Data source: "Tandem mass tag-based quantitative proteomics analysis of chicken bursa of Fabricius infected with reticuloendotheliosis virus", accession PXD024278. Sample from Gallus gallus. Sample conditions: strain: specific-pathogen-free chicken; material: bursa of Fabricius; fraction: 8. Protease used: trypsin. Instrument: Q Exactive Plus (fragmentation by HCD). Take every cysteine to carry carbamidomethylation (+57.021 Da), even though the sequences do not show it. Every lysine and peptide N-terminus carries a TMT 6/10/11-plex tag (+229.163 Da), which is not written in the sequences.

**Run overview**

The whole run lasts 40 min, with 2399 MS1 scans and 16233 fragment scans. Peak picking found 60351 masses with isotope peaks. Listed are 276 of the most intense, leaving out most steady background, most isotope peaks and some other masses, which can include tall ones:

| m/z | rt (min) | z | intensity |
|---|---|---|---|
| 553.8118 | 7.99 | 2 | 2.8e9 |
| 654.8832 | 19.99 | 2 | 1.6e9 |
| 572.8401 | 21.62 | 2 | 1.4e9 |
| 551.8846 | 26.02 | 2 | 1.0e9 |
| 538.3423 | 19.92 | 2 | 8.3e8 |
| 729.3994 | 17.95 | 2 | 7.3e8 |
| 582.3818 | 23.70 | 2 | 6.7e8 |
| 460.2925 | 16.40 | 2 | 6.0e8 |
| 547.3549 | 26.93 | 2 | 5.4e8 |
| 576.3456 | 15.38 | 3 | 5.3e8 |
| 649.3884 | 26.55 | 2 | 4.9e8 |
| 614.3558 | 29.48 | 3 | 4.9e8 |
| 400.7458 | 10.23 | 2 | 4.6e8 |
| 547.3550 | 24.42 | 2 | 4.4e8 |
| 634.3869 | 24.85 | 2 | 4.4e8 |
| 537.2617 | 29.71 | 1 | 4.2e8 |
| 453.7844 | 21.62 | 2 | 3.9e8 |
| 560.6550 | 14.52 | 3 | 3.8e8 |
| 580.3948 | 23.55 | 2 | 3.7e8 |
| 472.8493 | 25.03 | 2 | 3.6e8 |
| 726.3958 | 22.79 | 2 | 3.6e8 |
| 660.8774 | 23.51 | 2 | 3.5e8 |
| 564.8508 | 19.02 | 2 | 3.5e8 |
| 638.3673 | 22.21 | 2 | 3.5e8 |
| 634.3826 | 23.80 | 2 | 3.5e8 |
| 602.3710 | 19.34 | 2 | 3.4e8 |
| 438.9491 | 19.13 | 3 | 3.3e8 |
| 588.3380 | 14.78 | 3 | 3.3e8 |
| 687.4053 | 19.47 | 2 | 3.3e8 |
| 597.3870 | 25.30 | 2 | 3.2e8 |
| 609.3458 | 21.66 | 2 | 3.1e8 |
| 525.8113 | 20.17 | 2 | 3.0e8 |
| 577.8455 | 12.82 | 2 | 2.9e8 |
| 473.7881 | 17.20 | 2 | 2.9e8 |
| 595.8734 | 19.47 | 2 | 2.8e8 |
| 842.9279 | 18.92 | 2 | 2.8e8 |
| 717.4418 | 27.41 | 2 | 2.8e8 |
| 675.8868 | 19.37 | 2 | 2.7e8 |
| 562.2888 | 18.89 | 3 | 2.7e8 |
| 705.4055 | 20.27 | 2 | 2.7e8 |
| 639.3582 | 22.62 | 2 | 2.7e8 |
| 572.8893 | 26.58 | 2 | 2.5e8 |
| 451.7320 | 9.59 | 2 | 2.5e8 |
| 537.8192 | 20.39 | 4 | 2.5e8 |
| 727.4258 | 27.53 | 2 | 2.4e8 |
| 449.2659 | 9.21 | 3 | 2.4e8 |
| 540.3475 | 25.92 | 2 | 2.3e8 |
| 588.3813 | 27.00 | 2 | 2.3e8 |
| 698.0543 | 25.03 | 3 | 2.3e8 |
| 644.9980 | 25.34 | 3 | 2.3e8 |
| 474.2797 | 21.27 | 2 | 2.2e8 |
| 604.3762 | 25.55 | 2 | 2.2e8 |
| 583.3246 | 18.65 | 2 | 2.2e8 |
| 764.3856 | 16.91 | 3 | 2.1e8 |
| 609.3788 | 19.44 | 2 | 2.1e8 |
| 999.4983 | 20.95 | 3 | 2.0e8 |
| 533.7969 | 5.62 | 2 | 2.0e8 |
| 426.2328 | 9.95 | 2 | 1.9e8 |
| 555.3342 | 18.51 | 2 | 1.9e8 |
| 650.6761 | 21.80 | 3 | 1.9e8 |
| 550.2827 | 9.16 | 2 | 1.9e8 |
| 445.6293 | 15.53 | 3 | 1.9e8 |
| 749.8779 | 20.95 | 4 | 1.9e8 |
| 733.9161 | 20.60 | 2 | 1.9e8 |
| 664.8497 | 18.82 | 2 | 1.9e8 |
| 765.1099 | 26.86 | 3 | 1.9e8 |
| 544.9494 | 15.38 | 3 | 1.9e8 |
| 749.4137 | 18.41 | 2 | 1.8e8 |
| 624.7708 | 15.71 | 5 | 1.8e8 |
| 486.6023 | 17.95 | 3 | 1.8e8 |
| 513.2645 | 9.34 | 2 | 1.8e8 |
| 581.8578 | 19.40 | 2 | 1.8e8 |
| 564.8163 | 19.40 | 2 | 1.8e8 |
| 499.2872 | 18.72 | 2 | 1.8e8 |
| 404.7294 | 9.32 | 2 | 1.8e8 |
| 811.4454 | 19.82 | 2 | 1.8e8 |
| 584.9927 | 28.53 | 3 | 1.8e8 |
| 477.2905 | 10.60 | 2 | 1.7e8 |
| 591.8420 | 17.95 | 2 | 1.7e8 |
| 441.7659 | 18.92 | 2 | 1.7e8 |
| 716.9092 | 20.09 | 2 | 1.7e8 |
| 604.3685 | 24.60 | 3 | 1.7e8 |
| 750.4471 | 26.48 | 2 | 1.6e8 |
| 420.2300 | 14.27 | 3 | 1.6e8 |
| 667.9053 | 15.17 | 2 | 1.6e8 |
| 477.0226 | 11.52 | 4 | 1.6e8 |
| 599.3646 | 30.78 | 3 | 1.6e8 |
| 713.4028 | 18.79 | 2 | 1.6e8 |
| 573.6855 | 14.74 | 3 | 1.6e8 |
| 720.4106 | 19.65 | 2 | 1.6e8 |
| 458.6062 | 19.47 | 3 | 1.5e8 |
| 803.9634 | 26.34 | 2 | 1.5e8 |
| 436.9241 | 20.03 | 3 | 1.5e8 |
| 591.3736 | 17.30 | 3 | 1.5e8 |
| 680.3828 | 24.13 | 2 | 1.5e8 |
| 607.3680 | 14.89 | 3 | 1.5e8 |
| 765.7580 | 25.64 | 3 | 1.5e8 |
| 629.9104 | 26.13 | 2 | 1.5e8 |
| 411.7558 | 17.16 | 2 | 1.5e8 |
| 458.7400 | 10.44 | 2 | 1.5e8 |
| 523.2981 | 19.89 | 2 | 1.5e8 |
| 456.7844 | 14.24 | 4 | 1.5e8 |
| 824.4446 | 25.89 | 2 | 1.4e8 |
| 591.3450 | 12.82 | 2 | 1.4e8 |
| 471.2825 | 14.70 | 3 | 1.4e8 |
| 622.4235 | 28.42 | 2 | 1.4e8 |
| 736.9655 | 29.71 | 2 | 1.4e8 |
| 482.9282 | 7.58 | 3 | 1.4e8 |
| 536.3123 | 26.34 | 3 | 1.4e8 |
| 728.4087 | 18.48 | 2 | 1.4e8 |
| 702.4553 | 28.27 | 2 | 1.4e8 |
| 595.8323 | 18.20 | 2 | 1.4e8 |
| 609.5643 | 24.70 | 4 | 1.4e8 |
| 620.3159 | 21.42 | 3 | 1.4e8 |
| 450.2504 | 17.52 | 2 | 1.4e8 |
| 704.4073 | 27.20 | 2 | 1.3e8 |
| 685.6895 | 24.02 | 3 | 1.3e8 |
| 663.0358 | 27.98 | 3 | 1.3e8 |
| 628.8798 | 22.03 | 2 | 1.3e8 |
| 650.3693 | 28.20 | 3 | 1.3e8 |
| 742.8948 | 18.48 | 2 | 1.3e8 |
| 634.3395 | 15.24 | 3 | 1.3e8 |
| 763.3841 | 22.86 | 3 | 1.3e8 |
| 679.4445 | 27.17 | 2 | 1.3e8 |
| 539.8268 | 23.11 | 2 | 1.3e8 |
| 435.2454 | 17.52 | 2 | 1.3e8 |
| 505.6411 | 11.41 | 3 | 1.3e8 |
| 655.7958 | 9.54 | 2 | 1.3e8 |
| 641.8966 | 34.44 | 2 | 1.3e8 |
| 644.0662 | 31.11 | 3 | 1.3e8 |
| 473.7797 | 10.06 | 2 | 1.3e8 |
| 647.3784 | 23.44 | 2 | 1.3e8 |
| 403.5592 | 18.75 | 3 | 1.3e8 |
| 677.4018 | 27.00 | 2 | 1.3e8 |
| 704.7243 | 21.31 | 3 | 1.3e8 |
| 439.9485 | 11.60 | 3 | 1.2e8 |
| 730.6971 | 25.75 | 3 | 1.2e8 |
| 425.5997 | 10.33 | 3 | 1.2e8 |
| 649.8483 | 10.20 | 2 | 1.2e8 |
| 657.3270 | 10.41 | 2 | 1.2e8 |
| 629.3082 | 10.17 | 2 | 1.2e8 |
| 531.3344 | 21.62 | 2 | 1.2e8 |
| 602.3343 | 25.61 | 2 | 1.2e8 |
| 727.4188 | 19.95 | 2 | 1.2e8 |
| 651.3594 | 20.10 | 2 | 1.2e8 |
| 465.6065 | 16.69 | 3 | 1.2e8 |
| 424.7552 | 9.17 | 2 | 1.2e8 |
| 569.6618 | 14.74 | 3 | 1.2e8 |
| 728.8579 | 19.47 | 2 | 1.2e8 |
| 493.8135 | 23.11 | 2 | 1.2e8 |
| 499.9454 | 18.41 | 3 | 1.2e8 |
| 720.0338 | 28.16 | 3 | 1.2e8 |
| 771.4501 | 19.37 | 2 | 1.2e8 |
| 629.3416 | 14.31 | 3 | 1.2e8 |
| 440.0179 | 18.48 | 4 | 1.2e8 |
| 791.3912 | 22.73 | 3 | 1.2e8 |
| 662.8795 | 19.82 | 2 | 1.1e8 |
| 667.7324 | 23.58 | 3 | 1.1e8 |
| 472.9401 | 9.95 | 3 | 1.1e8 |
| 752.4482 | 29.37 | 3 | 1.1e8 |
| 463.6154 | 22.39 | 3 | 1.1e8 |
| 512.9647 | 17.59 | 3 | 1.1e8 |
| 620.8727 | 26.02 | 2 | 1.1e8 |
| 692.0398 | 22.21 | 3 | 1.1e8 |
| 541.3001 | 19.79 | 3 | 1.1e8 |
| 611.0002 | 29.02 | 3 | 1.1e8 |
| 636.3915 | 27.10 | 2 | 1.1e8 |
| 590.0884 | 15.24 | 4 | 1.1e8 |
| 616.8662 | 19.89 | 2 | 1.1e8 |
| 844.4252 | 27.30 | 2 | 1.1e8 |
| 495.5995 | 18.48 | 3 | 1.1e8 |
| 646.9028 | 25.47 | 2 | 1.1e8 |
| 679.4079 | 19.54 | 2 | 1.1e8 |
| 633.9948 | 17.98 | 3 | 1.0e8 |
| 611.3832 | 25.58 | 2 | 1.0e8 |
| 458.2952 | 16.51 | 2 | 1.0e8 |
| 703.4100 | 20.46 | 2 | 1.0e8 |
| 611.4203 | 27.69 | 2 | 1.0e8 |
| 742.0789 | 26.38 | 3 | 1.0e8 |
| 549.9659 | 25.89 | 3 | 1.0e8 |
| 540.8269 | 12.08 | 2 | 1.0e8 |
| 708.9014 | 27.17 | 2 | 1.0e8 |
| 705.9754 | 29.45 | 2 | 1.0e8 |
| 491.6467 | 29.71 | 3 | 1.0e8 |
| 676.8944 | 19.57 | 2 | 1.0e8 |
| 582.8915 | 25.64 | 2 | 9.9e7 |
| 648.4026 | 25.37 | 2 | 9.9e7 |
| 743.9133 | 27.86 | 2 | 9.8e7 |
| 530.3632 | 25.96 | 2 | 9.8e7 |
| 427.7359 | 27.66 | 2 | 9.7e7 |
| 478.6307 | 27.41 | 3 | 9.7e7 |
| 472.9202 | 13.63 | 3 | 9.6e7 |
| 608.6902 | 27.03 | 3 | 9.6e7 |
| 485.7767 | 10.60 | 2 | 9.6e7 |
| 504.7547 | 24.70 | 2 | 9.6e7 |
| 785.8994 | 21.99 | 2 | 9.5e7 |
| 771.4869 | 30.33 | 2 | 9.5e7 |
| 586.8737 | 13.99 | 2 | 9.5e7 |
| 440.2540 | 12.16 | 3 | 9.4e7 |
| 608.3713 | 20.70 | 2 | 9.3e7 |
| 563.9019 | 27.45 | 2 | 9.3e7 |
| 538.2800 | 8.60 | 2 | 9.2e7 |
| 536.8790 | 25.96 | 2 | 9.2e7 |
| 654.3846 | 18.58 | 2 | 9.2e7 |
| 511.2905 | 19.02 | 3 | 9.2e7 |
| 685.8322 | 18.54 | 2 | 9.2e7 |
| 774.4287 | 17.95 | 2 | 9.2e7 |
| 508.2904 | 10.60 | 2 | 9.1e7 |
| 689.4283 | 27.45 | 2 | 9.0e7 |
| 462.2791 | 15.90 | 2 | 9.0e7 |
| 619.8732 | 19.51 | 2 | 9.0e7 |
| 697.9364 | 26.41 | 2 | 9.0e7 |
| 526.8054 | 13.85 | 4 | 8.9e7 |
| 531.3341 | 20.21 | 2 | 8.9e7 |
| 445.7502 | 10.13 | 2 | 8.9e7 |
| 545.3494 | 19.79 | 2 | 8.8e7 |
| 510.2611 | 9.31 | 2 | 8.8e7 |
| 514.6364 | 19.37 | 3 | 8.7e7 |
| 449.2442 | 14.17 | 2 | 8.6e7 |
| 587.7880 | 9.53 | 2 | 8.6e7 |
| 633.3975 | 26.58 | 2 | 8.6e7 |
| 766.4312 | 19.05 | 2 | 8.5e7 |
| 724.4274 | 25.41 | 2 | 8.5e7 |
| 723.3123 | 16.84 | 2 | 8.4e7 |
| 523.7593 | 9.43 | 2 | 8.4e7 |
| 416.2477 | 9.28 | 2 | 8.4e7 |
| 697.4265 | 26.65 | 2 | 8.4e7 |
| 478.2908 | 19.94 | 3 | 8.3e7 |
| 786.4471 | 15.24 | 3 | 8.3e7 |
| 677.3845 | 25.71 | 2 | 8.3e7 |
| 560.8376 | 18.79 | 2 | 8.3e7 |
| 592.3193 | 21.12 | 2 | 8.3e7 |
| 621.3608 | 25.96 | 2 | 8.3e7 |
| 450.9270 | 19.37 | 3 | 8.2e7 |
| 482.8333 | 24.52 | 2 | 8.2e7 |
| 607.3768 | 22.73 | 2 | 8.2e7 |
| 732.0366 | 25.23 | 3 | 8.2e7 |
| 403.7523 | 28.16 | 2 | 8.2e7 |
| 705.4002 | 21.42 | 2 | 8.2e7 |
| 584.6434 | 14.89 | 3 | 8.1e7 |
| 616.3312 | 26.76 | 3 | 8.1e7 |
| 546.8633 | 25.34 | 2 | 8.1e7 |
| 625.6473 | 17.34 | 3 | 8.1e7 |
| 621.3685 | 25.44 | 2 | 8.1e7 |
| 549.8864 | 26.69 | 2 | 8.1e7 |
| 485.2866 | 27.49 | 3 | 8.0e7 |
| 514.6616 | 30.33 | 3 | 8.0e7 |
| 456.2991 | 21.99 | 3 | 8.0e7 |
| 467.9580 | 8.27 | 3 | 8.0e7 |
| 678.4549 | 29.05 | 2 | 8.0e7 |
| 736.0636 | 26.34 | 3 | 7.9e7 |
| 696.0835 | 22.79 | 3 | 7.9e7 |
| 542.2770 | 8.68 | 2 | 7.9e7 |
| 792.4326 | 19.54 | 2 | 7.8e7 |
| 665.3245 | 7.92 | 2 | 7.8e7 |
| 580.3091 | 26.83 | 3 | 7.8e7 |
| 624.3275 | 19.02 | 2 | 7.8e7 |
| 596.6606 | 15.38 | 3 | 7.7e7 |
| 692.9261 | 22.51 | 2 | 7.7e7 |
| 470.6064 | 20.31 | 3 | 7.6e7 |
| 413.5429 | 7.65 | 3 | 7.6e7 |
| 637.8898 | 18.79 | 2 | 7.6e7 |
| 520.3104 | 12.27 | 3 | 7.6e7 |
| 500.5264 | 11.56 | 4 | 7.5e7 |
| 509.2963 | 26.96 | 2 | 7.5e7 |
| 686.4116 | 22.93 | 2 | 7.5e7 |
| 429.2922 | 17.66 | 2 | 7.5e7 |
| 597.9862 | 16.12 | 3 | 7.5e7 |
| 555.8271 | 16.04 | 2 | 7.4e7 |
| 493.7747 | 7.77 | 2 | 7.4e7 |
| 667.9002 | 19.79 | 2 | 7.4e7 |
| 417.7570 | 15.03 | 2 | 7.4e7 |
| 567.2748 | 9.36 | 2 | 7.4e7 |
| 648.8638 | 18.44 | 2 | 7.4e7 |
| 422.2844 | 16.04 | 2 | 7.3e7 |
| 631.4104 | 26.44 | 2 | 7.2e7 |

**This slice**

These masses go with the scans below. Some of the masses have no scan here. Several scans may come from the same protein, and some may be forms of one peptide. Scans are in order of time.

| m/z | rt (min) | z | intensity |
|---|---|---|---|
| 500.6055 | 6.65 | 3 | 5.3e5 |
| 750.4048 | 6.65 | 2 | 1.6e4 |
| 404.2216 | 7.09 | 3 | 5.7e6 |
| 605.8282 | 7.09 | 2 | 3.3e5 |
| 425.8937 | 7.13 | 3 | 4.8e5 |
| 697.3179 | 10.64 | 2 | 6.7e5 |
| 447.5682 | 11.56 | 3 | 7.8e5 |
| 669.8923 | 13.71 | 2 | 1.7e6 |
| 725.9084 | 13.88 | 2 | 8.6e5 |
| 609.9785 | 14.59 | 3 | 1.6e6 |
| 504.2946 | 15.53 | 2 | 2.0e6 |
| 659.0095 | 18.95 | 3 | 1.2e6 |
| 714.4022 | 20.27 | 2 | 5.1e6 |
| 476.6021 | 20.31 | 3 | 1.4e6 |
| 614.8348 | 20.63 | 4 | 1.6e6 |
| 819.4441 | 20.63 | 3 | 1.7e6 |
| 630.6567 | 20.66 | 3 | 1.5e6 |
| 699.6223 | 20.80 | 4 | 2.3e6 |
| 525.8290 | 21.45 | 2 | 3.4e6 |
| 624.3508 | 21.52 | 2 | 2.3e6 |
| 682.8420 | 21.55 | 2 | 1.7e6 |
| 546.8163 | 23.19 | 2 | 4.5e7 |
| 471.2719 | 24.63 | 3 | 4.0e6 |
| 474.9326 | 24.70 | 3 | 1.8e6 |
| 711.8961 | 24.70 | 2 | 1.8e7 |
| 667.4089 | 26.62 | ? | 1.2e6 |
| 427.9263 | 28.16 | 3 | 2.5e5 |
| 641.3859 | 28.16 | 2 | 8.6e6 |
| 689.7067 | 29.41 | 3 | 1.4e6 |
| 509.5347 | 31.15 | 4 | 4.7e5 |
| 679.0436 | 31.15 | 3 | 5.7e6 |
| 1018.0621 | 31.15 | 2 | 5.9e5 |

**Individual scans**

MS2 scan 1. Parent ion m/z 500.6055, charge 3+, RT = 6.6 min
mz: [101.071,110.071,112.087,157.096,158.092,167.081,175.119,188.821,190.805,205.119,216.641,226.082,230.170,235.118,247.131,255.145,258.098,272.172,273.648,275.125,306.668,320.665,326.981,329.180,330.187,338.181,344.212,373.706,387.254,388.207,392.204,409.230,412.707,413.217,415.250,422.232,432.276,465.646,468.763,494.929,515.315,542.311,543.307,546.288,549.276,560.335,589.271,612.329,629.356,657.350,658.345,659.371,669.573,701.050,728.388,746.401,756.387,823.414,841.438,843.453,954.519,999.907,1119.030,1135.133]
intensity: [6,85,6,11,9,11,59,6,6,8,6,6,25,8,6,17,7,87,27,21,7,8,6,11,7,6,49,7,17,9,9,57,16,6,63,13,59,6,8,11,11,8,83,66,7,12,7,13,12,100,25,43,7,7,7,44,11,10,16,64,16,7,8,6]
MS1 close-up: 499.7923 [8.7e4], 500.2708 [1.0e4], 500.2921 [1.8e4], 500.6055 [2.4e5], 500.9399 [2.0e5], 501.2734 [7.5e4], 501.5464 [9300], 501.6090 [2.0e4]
Peak assignments: immonium Q (101.071), immonium H (110.071), immonium R-NH3 (112.087), y1-NH3 (158.092), y1 (175.119), y3(2+) (205.119), intact tag (230.170), int HP (235.118), int HH-CO (247.131), y2-NH3 (255.145), y2 (272.172), y4(2+) (273.648), int HH (275.125), y5(2+) (330.187), int SLH (338.181), b1 (344.212), y6(2+) (373.706), a2 (387.254), int LHH (388.207), y3-NH3 (392.204), y3 (409.230), b2 (415.250), y7(2+) (422.232), p-NH3(3+) (494.929), a3 (515.315), b3 (543.307), y4 (546.288), a4 (629.356), b4 (657.350), y5 (659.371), y6-H2O (728.388), y6 (746.401), b6 (841.438), y7 (843.453), b7 (954.519)
Putative IDs:
1) NAQNPSLHHPR (prob. 99%)
From: E3 ubiquitin-protein ligase UBR5 (UBR5, A0A8V0YDJ7)

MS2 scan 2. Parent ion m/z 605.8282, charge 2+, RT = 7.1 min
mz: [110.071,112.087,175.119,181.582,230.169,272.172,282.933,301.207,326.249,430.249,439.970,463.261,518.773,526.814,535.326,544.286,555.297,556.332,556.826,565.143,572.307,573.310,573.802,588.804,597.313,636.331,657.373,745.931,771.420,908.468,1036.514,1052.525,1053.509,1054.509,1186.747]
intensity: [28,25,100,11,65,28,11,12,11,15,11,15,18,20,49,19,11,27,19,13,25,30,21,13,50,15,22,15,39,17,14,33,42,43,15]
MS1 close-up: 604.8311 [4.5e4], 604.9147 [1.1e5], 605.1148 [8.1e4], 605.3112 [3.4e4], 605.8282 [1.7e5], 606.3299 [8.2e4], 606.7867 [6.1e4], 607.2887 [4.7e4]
Peak assignments: immonium H (110.071), immonium R-NH3 (112.087), y1 (175.119), intact tag (230.169), b1 (301.207), b2 (430.249), b7(2+) (518.773), b3 (544.286), p-NH3(2+) (597.313), b4 (657.373), b5 (771.420), b6 (908.468)
Putative IDs:
1) AENLNHQR (prob. 90%)
From: RNA binding motif protein 12B (RBM12B, Q5ZHZ9)

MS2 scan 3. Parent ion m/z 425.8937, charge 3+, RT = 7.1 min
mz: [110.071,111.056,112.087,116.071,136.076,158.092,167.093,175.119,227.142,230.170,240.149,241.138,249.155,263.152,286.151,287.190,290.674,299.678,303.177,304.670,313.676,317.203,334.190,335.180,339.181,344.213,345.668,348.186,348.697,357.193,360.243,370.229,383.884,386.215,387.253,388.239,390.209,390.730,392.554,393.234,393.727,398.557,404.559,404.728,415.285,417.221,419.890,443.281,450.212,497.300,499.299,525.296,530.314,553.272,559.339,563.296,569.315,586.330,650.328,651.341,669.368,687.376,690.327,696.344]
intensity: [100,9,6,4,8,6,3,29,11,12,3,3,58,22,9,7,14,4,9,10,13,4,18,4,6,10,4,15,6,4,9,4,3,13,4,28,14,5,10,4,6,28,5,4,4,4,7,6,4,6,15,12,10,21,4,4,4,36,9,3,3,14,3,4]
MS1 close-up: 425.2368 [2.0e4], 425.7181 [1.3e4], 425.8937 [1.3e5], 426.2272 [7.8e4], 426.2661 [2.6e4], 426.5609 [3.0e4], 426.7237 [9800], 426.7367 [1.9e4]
Peak assignments: immonium H (110.071), immonium R-NH3 (112.087), y1-NH3 (158.092), y1 (175.119), intact tag (230.170), b3(2+) (263.152), y2-NH3 (286.151), b1 (287.190), y2 (303.177), b4-H2O(2+) (304.670), b4(2+) (313.676), b5-H2O(2+) (348.186), b5(2+) (357.193), a2 (360.243), b2-H2O (370.229), y3-CH4SO (386.215), b2 (388.239), p-CH4SO(3+) (404.559), b6-H2O(2+) (404.728), p-H2O(3+) (419.890), y3 (450.212), a3 (497.300), y4-CH4SO (499.299), b3 (525.296), y4 (563.296), y5-CH4SO (586.330), y5 (650.328), y6-CH4SO (687.376)
Putative IDs:
1) GTHTSLM(+15.99)QR (prob. 99%)
From: E3 ubiquitin-protein ligase UBR5 (UBR5, A0A8V0YDJ7)

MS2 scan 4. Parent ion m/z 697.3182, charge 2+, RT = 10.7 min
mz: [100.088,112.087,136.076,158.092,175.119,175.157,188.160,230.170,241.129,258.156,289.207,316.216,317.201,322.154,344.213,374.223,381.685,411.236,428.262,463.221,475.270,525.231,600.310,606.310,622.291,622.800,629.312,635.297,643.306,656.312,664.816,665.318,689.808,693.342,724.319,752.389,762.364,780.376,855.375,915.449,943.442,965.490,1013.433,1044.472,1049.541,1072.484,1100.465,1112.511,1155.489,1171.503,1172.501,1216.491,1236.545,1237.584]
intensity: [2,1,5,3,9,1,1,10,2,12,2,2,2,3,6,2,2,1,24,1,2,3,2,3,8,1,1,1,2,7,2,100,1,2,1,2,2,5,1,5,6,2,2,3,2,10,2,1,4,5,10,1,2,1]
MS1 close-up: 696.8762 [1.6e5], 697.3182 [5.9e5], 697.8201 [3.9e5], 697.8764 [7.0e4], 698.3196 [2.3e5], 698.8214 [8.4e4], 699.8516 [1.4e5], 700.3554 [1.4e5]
Peak assignments: immonium R-NH3 (112.087), immonium Y (136.076), y1-NH3 (158.092), y1 (175.119), intact tag (230.170), y2-CH4SO (258.156), a1 (289.207), b1 (317.201), y2 (322.154), b2 (374.223), b3 (475.270), b4 (606.310), p-CH4SO(2+) (665.318), b5 (693.342), b6-H2O (762.364), b6 (780.376), b7 (943.442), y9-CH4SO (1013.433), b8 (1072.484)
Putative IDs:
1) SGTMSSYEM(+15.99)R (prob. 99%)
From: Calpain-1 catalytic subunit (P00789)

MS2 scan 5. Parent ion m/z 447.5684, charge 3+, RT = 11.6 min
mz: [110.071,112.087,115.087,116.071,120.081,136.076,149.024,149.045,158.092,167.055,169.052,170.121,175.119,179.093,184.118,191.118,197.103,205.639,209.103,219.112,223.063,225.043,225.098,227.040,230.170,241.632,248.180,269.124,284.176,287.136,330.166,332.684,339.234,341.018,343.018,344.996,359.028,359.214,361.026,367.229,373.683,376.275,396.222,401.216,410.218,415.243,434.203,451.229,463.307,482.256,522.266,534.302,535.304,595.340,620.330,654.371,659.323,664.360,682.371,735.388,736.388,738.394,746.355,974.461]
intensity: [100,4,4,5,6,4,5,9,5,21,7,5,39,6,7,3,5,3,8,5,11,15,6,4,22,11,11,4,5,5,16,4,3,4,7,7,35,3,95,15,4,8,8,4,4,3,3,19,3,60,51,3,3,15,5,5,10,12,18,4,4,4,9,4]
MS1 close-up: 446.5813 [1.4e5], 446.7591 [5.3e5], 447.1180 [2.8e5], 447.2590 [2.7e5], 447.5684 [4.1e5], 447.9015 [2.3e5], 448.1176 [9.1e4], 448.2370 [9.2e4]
Peak assignments: immonium H (110.071), immonium R-NH3 (112.087), immonium F (120.081), y1-NH3 (158.092), y1 (175.119), b1(2+) (184.118), int AF-CO (191.118), int SH-CO (197.103), int HA (209.103), int AF (219.112), int SH (225.098), intact tag (230.170), b2(2+) (241.632), y2-NH3 (287.136), y5(2+) (330.166), b4-H2O(2+) (332.684), a1 (339.234), b1 (367.229), y6(2+) (373.683), b5-H2O(2+) (401.216), b5(2+) (410.218), y3-NH3 (434.203), y3 (451.229), b2 (482.256), y4 (522.266), b3 (595.340), y5 (659.323), b4-H2O (664.360), b4 (682.371), y6 (746.355), y8 (974.461)
Putative IDs:
1) HDLSHAFER (prob. 99%)
From: E3 ubiquitin-protein ligase MIB2 (MIB2, Q5ZIJ9)

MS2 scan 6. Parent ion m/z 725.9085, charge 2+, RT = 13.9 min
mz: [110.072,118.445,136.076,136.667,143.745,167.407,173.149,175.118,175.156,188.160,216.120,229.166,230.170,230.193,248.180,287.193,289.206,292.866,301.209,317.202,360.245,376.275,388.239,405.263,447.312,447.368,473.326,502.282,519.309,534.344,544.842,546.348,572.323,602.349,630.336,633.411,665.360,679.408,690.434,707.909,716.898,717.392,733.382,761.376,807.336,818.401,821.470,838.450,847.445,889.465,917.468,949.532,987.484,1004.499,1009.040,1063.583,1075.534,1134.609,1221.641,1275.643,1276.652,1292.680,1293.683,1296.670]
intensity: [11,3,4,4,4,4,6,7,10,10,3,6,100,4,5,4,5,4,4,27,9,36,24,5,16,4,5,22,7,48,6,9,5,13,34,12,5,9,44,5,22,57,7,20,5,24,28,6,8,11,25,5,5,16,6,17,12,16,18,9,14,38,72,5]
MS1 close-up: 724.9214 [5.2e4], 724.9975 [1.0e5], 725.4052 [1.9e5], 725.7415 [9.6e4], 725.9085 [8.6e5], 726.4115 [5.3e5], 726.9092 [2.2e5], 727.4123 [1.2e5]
Peak assignments: intact tag (230.170), a1 (289.206), b1 (317.202), a2 (360.245), y1 (376.275), b2 (388.239), y2 (447.312), b3 (502.282), y3 (534.344), b4 (630.336), y4 (633.411), y5 (690.434), p-H2O(2+) (716.898), p-NH3(2+) (717.392), a5 (733.382), b5 (761.376), b6 (818.401), y6 (821.470), b7 (917.468), y7 (949.532), b8 (1004.499), y8 (1063.583), b9 (1075.534), y9 (1134.609)
Putative IDs:
1) SANQMGVSAK (prob. 99%)
From: Mediator complex subunit 27 (MED27, A0A8V1AGC1)

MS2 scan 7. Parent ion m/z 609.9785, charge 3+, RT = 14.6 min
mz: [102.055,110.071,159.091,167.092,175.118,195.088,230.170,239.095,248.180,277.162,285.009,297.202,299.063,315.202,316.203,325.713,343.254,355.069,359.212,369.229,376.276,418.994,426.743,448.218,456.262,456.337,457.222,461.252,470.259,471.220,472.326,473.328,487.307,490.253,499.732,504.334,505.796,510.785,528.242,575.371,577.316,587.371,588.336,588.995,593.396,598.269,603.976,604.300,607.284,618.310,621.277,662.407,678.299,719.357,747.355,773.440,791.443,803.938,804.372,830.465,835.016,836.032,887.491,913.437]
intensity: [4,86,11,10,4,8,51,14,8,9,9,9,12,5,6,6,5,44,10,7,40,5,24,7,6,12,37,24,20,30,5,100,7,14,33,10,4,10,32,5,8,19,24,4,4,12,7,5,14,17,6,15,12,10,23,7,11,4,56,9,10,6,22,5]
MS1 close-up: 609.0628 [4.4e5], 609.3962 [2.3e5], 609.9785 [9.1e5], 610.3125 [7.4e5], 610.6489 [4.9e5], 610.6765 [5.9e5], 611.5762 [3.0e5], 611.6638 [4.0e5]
Peak assignments: immonium E (102.055), immonium H (110.071), immonium W (159.091), int GH-CO (167.092), int GH (195.088), intact tag (230.170), b1 (359.212), y1 (376.276), b6(2+) (471.220), y2 (473.328), b2 (490.253), b7(2+) (499.732), b8(2+) (528.242), y3 (587.371), p-H2O(3+) (603.976), p-NH3(3+) (604.300), b3 (618.310), b9(2+) (621.277), b10(2+) (678.299), a4 (719.357), b4 (747.355), y4 (773.440), b5 (804.372), y5 (830.465), y6 (887.491)
Putative IDs:
1) EMQEGHGGWNPK (prob. 99%)
From: E3 ubiquitin-protein ligase MIB2 (MIB2, Q5ZIJ9)

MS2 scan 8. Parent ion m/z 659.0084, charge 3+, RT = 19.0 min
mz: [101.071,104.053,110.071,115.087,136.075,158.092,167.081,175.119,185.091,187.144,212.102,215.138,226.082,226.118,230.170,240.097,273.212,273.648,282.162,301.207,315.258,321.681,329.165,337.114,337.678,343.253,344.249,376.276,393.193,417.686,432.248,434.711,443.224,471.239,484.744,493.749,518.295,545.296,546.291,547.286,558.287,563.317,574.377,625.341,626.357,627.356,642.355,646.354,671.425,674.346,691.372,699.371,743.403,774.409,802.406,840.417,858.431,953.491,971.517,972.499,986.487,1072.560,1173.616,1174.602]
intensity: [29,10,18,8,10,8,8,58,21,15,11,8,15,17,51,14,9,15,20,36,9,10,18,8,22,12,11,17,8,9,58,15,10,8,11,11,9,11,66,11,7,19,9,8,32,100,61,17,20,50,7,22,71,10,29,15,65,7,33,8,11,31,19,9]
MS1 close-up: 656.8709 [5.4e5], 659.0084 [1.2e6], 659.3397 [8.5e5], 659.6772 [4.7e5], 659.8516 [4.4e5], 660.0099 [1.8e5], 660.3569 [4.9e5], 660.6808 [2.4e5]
Peak assignments: immonium Q (101.071), immonium M (104.053), y1-NH3 (158.092), y1 (175.119), int TL-CO (187.144), int TL (215.138), int PQ (226.118), intact tag (230.170), a1 (273.212), b1 (301.207), y5(2+) (321.681), b2 (432.248), a3 (518.295), b3 (546.291), y5 (642.355), a4 (646.354), b4 (674.346), y6 (743.403), a5 (774.409), b5 (802.406), y7-H2O (840.417), y7 (858.431), y8 (971.517), b7-H2O (986.487), y9 (1072.560), y10 (1173.616)
Putative IDs:
1) AMNQQTTLDTPQLER (prob. 99%)
From: E3 ubiquitin-protein ligase UBR5 (UBR5, A0A8V0YDJ7)

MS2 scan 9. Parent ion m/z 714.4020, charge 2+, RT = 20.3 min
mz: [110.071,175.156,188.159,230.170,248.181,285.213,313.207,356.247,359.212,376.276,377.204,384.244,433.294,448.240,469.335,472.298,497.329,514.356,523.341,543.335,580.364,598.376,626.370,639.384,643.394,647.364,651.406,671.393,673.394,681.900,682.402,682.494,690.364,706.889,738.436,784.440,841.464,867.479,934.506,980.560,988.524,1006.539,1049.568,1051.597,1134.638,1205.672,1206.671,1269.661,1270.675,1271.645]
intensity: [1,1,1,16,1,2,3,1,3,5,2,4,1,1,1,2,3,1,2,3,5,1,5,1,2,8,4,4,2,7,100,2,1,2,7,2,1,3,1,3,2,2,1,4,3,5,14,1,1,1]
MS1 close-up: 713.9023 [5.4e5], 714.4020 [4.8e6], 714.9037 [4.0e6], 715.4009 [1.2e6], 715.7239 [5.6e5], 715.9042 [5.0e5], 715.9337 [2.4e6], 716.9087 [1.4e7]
Peak assignments: intact tag (230.170), y1 (376.276), b1 (377.204), b2-CH4SO (384.244), b2 (448.240), b3-CH4SO (497.329), y2 (523.341), y3 (580.364), b4-CH4SO (626.370), y4 (651.406), p-CH4SO(2+) (682.402), b4 (690.364), y5 (738.436), b6-CH4SO (784.440), b7-CH4SO (841.464), y6 (867.479), y7 (980.560), b8-CH4SO (988.524), y8 (1051.597)
Putative IDs:
1) M(+15.99)ALESAGFK (prob. 99%)
From: Calpain-1 catalytic subunit (P00789)

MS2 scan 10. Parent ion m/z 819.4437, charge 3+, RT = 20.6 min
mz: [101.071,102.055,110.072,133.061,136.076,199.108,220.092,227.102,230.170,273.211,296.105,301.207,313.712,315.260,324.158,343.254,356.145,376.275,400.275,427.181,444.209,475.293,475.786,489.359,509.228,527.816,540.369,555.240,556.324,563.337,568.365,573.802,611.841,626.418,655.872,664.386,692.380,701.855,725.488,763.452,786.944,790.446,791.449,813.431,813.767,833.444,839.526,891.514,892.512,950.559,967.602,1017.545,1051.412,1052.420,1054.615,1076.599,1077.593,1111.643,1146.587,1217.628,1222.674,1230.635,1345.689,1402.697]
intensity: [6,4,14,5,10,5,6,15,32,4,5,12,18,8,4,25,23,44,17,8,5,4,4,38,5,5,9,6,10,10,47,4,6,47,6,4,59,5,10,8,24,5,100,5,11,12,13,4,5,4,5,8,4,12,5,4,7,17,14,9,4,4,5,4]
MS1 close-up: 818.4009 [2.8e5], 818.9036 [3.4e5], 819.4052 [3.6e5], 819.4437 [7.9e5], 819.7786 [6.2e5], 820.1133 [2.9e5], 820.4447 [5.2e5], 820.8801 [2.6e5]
Peak assignments: immonium Q (101.071), immonium E (102.055), immonium H (110.072), immonium Y (136.076), int PE-CO (199.108), int PE (227.102), intact tag (230.170), a1 (273.211), b1 (301.207), y3(2+) (313.712), int PEE (356.145), y1 (376.275), b2 (400.275), int PEEA (427.181), y6-NH3(2+) (475.786), y2 (489.359), y7(2+) (527.816), int PEEAQ (555.240), y8(2+) (556.324), b3 (563.337), y9-NH3(2+) (611.841), y3 (626.418), y10(2+) (655.872), a4 (664.386), b4 (692.380), y4 (725.488), a5 (763.452), b5 (791.449), p-NH3(3+) (813.767), y13(2+) (833.444), y5 (839.526), y6-NH3 (950.559), b7 (1017.545), y7 (1054.615), y8 (1111.643), b8 (1146.587), b9 (1217.628), y9-NH3 (1222.674), b10 (1345.689), b11 (1402.697)
Putative IDs:
1) AVYEVPEEAQGSQNVHLK (prob. 99%)
From: Calpain-1 catalytic subunit (P00789)

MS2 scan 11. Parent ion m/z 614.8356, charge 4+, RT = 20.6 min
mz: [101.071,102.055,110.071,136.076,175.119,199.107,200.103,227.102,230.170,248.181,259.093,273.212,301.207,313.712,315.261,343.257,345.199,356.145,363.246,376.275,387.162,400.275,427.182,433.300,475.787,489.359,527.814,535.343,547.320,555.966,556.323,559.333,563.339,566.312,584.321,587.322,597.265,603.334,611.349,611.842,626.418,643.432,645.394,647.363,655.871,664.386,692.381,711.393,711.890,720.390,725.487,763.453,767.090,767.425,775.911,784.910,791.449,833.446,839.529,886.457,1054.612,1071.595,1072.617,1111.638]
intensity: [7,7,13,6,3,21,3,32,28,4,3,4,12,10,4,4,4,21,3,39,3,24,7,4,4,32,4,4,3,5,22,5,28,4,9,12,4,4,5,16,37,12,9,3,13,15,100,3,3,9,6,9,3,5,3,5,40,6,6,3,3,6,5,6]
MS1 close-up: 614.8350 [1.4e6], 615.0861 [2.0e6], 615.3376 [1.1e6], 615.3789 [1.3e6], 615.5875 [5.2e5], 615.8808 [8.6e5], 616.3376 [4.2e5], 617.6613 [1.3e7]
Same neutral mass as scan 10, in a different charge state and at about the same time. Recurring here: scan 10's y4, y5, y7, y7(2+), y8, y8(2+), y10(2+) and y13(2+).
Peak assignments: immonium Q (101.071), immonium E (102.055), immonium H (110.071), immonium Y (136.076), int PE-CO (199.107), int AQ (200.103), int PE (227.102), intact tag (230.170), int EE (259.093), a1 (273.212), b1 (301.207), y3(2+) (313.712), int PEE (356.145), y4(2+) (363.246), y1 (376.275), int GSQN (387.162), b2 (400.275), int PEEA (427.182), y6-NH3(2+) (475.787), y2 (489.359), y7(2+) (527.814), a3 (535.343), y8-H2O(2+) (547.320), y13(3+) (555.966), y8(2+) (556.323), b3 (563.339), y9-H2O(2+) (611.349), y9-NH3(2+) (611.842), y3 (626.418), y10-NH3(2+) (647.363), y10(2+) (655.871), a4 (664.386), b4 (692.381), y11-H2O(2+) (711.393), y11-H2O(2+) 13C (711.890), y11(2+) (720.390), y4 (725.487), a5 (763.453), y12-H2O(2+) (775.911), y12(2+) (784.910), b5 (791.449), y13(2+) (833.446), y5 (839.529), y7 (1054.612), y8 (1111.638)
Putative IDs:
1) AVYEVPEEAQGSQNVHLK (prob. 99%)
From: Calpain-1 catalytic subunit (P00789)

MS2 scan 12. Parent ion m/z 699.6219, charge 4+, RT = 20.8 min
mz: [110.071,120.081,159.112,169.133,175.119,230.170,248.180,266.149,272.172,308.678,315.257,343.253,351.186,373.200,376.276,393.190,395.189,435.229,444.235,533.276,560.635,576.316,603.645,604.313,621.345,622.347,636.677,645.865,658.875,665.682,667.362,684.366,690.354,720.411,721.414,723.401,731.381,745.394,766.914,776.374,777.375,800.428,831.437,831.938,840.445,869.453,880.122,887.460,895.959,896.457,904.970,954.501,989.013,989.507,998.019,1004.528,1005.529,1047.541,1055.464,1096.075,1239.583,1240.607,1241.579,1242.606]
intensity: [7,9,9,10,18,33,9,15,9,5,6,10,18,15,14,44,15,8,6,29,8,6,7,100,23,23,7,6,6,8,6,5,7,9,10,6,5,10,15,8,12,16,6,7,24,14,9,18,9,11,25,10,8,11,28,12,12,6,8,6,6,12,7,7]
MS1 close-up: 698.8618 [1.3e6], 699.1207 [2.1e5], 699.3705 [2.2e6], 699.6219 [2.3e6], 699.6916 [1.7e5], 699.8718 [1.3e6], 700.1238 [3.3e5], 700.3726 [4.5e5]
Peak assignments: immonium F (120.081), y1 (175.119), intact tag (230.170), y2 (272.172), y5(2+) (308.678), y6(2+) (373.200), b3 (533.276), y12(3+) (560.635), a4 (576.316), y13(3+) (603.645), b4 (604.313), y14(3+) (636.677), y9(2+) (658.875), y15(3+) (665.682), y10(2+) (723.401), y6 (745.394), y11(2+) (766.914), b6 (800.428), y12-H2O(2+) (831.437), y12-NH3(2+) (831.938), y12(2+) (840.445), b7-H2O (869.453), b7 (887.460), y13-H2O(2+) (895.959), y13-NH3(2+) (896.457), y13(2+) (904.970), y14(2+) (954.501), y15-H2O(2+) (989.013), y15-NH3(2+) (989.507), y15(2+) (998.019), y16(2+) (1047.541), y17(2+) (1096.075)
Putative IDs:
1) SSEAPVSVEFSEVKDESTRPR as its M+1 isotope (prob. 99%)
From: Microtubule associated protein 1B (MAP1B, A0A8V0YEB8)

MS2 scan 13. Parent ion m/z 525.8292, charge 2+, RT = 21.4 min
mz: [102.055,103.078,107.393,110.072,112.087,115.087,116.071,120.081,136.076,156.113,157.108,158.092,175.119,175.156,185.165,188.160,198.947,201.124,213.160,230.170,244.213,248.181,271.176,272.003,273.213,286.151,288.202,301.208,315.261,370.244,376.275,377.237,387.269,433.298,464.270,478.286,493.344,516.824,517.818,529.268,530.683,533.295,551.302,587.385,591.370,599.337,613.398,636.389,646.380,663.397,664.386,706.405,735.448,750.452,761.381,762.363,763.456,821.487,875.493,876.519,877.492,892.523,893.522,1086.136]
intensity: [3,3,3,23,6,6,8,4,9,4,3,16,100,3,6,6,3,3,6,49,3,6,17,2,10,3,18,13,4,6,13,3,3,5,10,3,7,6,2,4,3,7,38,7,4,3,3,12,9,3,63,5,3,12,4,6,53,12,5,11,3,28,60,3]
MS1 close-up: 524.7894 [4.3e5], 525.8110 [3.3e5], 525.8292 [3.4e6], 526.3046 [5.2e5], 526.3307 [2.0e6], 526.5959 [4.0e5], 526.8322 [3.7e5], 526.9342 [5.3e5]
Peak assignments: immonium R-NH3 (112.087), immonium Y (136.076), y1-H2O (157.108), y1-NH3 (158.092), y1 (175.119), int IV-CO (185.165), int SI (201.124), int IV (213.160), intact tag (230.170), y2-NH3 (271.176), a1 (273.213), y2 (288.202), b1 (301.208), y3-NH3 (370.244), y3 (387.269), b2 (464.270), p-H2O(2+) (516.824), b3-H2O (533.295), b3 (551.302), y5 (587.385), a4 (636.389), b4-H2O (646.380), b4 (664.386), y6 (750.452), b5 (763.456)
Putative IDs:
1) AYSIVIR (prob. 99%)
From: E3 ubiquitin-protein ligase UBR5 (UBR5, A0A8V0YDJ7)

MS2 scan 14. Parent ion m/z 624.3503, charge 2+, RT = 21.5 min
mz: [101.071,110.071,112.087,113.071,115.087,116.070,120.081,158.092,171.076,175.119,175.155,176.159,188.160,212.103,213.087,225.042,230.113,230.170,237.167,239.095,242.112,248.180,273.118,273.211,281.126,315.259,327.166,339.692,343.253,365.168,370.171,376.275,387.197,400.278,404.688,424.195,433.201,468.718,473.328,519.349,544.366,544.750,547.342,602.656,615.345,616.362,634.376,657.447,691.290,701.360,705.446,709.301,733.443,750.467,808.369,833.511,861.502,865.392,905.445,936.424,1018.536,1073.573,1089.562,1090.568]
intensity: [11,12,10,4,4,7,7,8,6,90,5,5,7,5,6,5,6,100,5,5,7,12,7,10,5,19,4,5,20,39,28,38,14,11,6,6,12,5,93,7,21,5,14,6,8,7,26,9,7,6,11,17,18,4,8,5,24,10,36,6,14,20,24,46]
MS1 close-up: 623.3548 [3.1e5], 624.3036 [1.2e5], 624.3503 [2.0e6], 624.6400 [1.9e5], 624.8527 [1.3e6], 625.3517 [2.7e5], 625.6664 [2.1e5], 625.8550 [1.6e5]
Peak assignments: immonium Q (101.071), immonium R-NH3 (112.087), immonium F (120.081), y1-NH3 (158.092), y1 (175.119), intact tag (230.170), y2-NH3 (273.118), a1 (315.259), b1 (343.253), y3-NH3 (370.171), y3 (387.197), b2 (400.278), a3 (519.349), b3 (547.342), p-H2O(2+) (615.345), b4-H2O (616.362), b4 (634.376), y6 (701.360), a5 (705.446), b5 (733.443), a6 (833.511), b6 (861.502), y8 (905.445), b8 (1073.573)
Putative IDs:
1) IGFSVQPDR (prob. 99%)
From: E3 ubiquitin-protein ligase UBR5 (UBR5, A0A8V0YDJ7)

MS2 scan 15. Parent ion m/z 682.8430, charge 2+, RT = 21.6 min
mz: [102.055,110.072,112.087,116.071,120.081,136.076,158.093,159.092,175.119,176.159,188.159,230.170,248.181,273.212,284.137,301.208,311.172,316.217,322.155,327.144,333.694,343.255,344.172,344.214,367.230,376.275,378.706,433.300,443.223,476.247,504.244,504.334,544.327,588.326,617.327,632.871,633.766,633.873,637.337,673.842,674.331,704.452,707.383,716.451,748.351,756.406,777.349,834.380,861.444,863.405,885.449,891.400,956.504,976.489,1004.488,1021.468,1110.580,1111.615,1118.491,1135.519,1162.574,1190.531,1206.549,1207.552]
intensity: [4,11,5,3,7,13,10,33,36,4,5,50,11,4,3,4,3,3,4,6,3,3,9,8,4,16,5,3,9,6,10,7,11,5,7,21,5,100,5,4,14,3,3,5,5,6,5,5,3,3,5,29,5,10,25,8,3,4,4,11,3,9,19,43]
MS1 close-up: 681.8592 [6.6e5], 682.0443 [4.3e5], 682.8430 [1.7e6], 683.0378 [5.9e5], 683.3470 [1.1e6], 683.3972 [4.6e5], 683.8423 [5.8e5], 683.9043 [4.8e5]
Peak assignments: immonium R-NH3 (112.087), y1-NH3 (158.093), immonium W (159.092), y1 (175.119), intact tag (230.170), a1 (316.217), y2-NH3 (344.172), b1 (344.214), a2 (476.247), b2 (504.244), y5 (588.326), b3 (617.327), p-H2O(2+) (673.842), p-NH3(2+) (674.331), y6 (748.351), b4 (777.349), b5 (834.380), y7 (861.444), a6 (863.405), b6 (891.400), a7 (976.489), b7 (1004.488), y8 (1021.468)
Putative IDs:
1) NCLCGGLWR (prob. 99%)
From: Mediator of RNA polymerase II transcription subunit 16 (MED16, A0A8V1A4D8)

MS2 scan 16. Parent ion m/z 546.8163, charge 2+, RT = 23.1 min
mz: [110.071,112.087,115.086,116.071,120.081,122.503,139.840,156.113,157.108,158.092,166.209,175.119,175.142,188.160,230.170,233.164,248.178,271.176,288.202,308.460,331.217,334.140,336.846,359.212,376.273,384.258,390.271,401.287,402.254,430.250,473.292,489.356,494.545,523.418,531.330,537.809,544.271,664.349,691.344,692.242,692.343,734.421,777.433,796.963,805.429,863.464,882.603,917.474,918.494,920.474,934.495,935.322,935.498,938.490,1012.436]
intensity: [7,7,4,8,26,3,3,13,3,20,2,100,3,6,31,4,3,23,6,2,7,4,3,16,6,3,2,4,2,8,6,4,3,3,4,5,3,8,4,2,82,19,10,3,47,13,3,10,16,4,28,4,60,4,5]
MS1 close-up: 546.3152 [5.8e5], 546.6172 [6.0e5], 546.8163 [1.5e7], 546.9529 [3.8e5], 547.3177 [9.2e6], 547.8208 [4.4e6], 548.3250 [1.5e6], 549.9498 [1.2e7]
Peak assignments: immonium R-NH3 (112.087), immonium F (120.081), y1-H2O (157.108), y1-NH3 (158.092), y1 (175.119), intact tag (230.170), y2-NH3 (271.176), y2 (288.202), a1 (331.217), int ADF (334.140), b1 (359.212), y3-NH3 (384.258), y3 (401.287), a2 (402.254), b2 (430.250), y4-NH3 (531.330), p-H2O(2+) (537.809), a4 (664.349), b4 (692.343), y6 (734.421), a5 (777.433), b5 (805.429)
Putative IDs:
1) EADFILR (prob. 60%)
From: Calpain-1 catalytic subunit (P00789), if the peptide is right

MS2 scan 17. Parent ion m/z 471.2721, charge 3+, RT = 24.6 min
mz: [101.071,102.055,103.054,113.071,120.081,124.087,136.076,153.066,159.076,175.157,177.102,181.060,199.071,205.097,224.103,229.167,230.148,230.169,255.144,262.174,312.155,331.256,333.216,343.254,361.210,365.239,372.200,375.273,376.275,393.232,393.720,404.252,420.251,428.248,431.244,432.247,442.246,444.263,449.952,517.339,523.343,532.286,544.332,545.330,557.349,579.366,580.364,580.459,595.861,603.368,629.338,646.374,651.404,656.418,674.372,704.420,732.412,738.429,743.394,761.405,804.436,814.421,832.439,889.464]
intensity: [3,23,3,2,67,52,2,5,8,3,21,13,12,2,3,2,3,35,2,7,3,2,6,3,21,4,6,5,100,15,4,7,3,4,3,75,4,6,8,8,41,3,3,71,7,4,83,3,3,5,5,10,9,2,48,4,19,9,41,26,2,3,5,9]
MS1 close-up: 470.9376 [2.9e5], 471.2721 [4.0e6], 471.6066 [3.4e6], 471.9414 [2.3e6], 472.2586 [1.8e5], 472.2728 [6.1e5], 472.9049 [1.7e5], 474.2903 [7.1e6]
Compared with scan 9, the neutral mass is about 15.99 Da lighter. The peaks in common include scan 9's y1, y2, y3, y4 and y5. Moved by the same mass: scan 9's b1 to 361.210, b2 to 432.247, b4 to 674.372.
Peak assignments: immonium E (102.055), immonium F (120.081), int SA (159.076), int GF-CO (177.102), int GF (205.097), intact tag (230.169), y2(2+) (262.174), a1 (333.216), b1 (361.210), y1 (376.275), a2 (404.252), b2 (432.247), a3 (517.339), y2 (523.343), b3 (545.330), y3 (580.364), a4 (646.374), y4 (651.404), b4 (674.372), y5 (738.429), b5-H2O (743.394), b5 (761.405), b6 (832.439), b7 (889.464)
Putative IDs:
1) MALESAGFK (prob. 99%)
From: Calpain-1 catalytic subunit (P00789)

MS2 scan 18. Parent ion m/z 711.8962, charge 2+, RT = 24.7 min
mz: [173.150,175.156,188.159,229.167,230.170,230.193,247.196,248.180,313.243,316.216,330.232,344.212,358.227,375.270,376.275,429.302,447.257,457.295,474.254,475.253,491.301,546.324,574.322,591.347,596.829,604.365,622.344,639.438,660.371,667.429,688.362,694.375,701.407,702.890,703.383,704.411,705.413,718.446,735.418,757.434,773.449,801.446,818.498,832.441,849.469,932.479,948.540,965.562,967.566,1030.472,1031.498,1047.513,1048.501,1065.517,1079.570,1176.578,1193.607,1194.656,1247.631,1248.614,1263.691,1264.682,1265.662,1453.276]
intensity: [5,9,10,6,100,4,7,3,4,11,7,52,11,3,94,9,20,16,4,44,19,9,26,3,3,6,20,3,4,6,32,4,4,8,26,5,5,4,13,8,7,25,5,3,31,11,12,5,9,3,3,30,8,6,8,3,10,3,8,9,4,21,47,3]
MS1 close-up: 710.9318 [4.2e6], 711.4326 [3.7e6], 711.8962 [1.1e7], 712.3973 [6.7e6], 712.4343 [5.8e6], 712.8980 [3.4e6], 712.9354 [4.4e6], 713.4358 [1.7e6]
Peak assignments: intact tag (230.170), a1 (316.216), b1 (344.212), y1 (376.275), a2 (447.257), b2 (475.253), y2 (491.301), a3 (546.324), b3 (574.322), y3 (622.344), a4 (660.371), b4 (688.362), p-H2O(2+) (702.890), p-NH3(2+) (703.383), y4 (735.418), a5 (773.449), b5 (801.446), y5-NH3 (832.441), y5 (849.469), b6 (932.479), y6 (948.540), b7 (1047.513), y7 (1079.570)
Putative IDs:
1) NMVNLMDK (prob. 99%)
From: Calpain-1 catalytic subunit (P00789)

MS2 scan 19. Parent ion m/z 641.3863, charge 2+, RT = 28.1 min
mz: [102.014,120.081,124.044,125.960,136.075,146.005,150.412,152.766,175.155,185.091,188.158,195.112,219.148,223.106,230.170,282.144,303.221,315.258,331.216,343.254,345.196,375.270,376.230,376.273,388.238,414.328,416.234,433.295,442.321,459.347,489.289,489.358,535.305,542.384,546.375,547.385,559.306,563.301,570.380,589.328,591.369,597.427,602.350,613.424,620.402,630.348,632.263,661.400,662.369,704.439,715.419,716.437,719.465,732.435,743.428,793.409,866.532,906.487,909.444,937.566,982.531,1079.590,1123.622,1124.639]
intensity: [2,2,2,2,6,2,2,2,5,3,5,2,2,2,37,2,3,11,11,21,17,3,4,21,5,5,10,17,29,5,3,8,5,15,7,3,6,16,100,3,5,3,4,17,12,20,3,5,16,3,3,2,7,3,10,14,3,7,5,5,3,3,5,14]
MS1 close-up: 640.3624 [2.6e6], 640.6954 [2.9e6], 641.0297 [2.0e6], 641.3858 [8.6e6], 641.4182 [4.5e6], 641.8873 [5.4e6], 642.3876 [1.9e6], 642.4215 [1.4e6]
Peak assignments: immonium F (120.081), intact tag (230.170), b1 (345.196), y1 (376.273), a2 (388.238), b2 (416.234), y2 (489.358), a3 (535.305), b3 (563.301), y3 (620.402), b4 (662.369), y4 (719.465), b5 (793.409), y5 (866.532), b6 (906.487), y6 (937.566)
Putative IDs:
1) DAFVMLK (prob. 99%)
From: RNA binding motif protein 12B (RBM12B, Q5ZHZ9)

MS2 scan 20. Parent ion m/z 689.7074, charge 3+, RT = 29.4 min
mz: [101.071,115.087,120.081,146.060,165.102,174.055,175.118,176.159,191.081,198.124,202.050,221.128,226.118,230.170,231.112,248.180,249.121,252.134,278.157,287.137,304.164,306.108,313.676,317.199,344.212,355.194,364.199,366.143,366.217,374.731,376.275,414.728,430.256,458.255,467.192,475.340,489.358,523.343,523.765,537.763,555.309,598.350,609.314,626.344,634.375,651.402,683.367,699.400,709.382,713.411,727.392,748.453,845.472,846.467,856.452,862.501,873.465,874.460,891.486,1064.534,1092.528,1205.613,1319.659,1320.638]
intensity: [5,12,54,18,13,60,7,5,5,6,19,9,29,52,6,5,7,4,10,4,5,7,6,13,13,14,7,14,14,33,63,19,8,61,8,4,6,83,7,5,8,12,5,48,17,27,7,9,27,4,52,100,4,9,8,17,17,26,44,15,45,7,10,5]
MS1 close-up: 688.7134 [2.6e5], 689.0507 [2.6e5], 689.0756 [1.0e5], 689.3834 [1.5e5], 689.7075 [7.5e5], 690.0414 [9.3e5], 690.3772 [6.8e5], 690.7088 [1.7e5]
Peak assignments: immonium Q (101.071), immonium F (120.081), int PQ-CO (198.124), int TF-CO (221.128), int PQ (226.118), intact tag (230.170), int TF-H2O (231.112), int TF (249.121), b1 (344.212), int FW(+31.99) (366.143), y4-NH3(2+) (366.217), y4(2+) (374.731), y1 (376.275), a2 (430.256), b2 (458.255), int TFW(+31.99) (467.192), y2 (523.343), b3 (555.309), a4 (598.350), b4-NH3 (609.314), b4 (626.344), y3-NH3 (634.375), y3 (651.402), a5 (699.400), b5-H2O (709.382), b5 (727.392), y4 (748.453), y5-NH3 (845.472), a6 (846.467), b6-H2O (856.452), y5 (862.501), b6 (874.460), a7 (1064.534), b7 (1092.528), b8 (1205.613), b9 (1319.659)
Putative IDs:
1) NNPATFW(+31.99)INPQFK (prob. 90%)
From: Calpain-1 catalytic subunit (P00789)

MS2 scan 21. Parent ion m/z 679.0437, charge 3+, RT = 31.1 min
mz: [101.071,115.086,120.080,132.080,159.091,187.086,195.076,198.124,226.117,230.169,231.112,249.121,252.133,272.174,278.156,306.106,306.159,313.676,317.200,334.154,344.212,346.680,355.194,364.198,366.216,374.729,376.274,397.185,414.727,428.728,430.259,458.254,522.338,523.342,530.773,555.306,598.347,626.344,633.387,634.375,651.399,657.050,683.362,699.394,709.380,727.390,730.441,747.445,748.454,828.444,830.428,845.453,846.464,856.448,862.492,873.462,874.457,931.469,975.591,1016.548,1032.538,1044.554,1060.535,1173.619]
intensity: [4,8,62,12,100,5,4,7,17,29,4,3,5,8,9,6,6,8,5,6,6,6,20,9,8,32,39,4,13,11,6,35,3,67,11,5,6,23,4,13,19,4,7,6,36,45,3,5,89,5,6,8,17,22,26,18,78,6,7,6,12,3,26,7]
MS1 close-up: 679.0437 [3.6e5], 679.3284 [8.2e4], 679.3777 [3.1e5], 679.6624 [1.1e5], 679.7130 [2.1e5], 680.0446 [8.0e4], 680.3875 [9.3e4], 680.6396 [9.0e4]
Against scan 20, this peptide measures about 31.99 Da lighter. Shared peaks include that scan's b5, b6, y1, y2, y3, y4, y4(2+) and y5. Moved by the same mass: scan 20's b7 to 1060.535, b8 to 1173.619.
Peak assignments: immonium Q (101.071), immonium F (120.080), immonium W (159.091), int PQ-CO (198.124), int PQ (226.117), intact tag (230.169), int TF-H2O (231.112), int TF (249.121), int FW-CO (306.159), int FW (334.154), b1 (344.212), y4-NH3(2+) (366.216), y4(2+) (374.729), y1 (376.274), a2 (430.259), b2 (458.254), y2 (523.342), b3 (555.306), a4 (598.347), b4 (626.344), y3-H2O (633.387), y3-NH3 (634.375), y3 (651.399), a5 (699.394), b5-H2O (709.380), b5 (727.390), y4-H2O (730.441), y4 (748.454), a6 (846.464), b6-H2O (856.448), y5 (862.492), b6 (874.457), a7 (1032.538), b7 (1060.535), b8 (1173.619)
Putative IDs:
1) NNPATFWINPQFK (prob. 99%)
From: Calpain-1 catalytic subunit (P00789)

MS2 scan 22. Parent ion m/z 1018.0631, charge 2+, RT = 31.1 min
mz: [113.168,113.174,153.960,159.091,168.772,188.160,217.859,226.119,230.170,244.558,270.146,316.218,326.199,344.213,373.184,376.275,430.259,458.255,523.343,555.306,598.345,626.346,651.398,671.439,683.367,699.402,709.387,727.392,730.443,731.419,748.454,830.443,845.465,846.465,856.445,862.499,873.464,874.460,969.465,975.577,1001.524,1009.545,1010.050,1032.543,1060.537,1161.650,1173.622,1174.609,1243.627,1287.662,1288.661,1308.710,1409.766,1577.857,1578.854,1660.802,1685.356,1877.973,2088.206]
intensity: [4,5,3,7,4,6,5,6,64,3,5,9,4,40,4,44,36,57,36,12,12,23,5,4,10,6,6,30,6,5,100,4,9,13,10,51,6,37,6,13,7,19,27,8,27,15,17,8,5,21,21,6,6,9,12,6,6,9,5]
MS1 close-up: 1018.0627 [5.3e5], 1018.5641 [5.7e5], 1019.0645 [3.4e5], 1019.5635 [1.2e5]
Same neutral mass as scan 21, in a different charge state and at about the same time. Recurring here: that scan's b6, b7, b8, y1, y2, y3, y4 and y5.
Peak assignments: immonium W (159.091), int PQ (226.119), intact tag (230.170), int PAT (270.146), a1 (316.218), b1 (344.213), int PQF (373.184), y1 (376.275), a2 (430.259), b2 (458.255), y2 (523.343), b3 (555.306), a4 (598.345), b4 (626.346), y3 (651.398), b5-H2O (709.387), b5 (727.392), y4-H2O (730.443), y4-NH3 (731.419), y4 (748.454), y5-NH3 (845.465), y12(2+) (846.465), b6-H2O (856.445), y5 (862.499), b6 (874.460), y6 (975.577), p-NH3(2+) (1009.545), p-NH3(2+) 13C (1010.050), a7 (1032.543), b7 (1060.537), y7 (1161.650), b8 (1173.622), b9 (1287.662), b9 13C (1288.661), y8 (1308.710), y9 (1409.766), y11 (1577.857), y11 13C (1578.854)
Putative IDs:
1) NNPATFWINPQFK (prob. 99%)
From: Calpain-1 catalytic subunit (P00789)

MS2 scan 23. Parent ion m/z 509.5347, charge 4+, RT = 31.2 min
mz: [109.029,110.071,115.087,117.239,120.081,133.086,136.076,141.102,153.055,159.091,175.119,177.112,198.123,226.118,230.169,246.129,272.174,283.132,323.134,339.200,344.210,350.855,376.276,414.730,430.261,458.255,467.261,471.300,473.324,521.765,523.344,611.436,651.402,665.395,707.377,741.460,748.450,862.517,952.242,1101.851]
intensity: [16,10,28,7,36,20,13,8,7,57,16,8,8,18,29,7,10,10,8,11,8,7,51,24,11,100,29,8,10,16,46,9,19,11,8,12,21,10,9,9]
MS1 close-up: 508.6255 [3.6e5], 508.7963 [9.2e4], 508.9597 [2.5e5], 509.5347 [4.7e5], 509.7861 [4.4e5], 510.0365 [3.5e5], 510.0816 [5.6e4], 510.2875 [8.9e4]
The same neutral mass as scan 21, in a different charge state and at about the same time. Recurring here: scan 21's b1, b2, y1, y2, y3 and y4.
Peak assignments: immonium F (120.081), immonium W (159.091), int PQ-CO (198.123), int PQ (226.118), intact tag (230.169), b1 (344.210), y1 (376.276), a2 (430.261), b2 (458.255), y2 (523.344), y3 (651.402), y4 (748.450)
Putative IDs:
1) NNPATFWINPQFK (prob. 99%)
From: Calpain-1 catalytic subunit (P00789)

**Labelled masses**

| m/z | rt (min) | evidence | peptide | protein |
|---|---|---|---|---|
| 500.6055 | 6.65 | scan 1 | NAQNPSLHHPR | UBR5 |
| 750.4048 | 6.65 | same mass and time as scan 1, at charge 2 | NAQNPSLHHPR | UBR5 |
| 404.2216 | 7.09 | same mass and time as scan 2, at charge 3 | AENLNHQR | RBM12B |
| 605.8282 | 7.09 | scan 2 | AENLNHQR | RBM12B |
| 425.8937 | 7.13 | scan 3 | GTHTSLM(+15.99)QR | UBR5 |
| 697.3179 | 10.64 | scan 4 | SGTMSSYEM(+15.99)R | Calpain-1 catalytic subunit (P00789) |
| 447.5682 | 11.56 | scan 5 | HDLSHAFER | MIB2 |
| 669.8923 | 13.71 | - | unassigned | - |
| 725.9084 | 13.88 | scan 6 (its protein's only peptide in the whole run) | SANQMGVSAK | MED27 (rests on one peptide) |
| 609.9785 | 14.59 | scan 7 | EMQEGHGGWNPK | MIB2 |
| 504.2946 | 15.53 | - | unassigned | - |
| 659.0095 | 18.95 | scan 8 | AMNQQTTLDTPQLER | UBR5 |
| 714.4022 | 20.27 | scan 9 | M(+15.99)ALESAGFK | Calpain-1 catalytic subunit (P00789) |
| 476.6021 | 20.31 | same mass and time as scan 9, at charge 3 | M(+15.99)ALESAGFK | Calpain-1 catalytic subunit (P00789) |
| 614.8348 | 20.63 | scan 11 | AVYEVPEEAQGSQNVHLK | Calpain-1 catalytic subunit (P00789) |
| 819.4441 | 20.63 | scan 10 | AVYEVPEEAQGSQNVHLK | Calpain-1 catalytic subunit (P00789) |
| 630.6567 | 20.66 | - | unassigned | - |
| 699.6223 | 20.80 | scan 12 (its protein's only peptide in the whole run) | SSEAPVSVEFSEVKDESTRPR as its M+1 isotope | MAP1B (rests on one peptide) |
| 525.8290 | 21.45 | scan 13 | AYSIVIR | UBR5 |
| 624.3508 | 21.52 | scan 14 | IGFSVQPDR | UBR5 |
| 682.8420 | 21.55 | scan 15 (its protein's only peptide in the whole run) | NCLCGGLWR | MED16 (rests on one peptide) |
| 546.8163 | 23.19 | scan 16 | EADFILR (uncertain) | Calpain-1 catalytic subunit (P00789), if the peptide is right |
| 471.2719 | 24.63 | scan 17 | MALESAGFK | Calpain-1 catalytic subunit (P00789) |
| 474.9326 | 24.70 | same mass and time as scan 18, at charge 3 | NMVNLMDK | Calpain-1 catalytic subunit (P00789) |
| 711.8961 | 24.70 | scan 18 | NMVNLMDK | Calpain-1 catalytic subunit (P00789) |
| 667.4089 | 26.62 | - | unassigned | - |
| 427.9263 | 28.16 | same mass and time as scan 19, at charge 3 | DAFVMLK | RBM12B |
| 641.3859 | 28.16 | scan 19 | DAFVMLK | RBM12B |
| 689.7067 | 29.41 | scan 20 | NNPATFW(+31.99)INPQFK | Calpain-1 catalytic subunit (P00789) |
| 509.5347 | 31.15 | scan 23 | NNPATFWINPQFK | Calpain-1 catalytic subunit (P00789) |
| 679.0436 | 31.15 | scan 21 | NNPATFWINPQFK | Calpain-1 catalytic subunit (P00789) |
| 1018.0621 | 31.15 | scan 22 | NNPATFWINPQFK | Calpain-1 catalytic subunit (P00789) |

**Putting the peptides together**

- Scans 1, 3, 8, 13 and 14: 5 peptides of E3 ubiquitin-protein ligase UBR5 (UBR5, A0A8V0YDJ7). These scans cover residues 70-78, 397-407, 1796-1802, 1969-1983 and 2330-2338 of its 2807 residues.
- Scans 2 and 19: 2 peptides of RNA binding motif protein 12B (RBM12B, Q5ZHZ9). These scans cover residues 350-356 and 480-487 of its 698 residues.
- Scans 4, 9, 10, 11, 17, 18, 20, 21, 22 and 23: 5 peptides of Calpain-1 catalytic subunit (P00789). These scans cover residues 379-391, 435-452, 583-590 and 623-641 of its 705 residues. Scan 16 may belong here too.
- Scans 5 and 7: 2 peptides of E3 ubiquitin-protein ligase MIB2 (MIB2, Q5ZIJ9). These scans cover residues 124-132 and 274-285 of its 954 residues.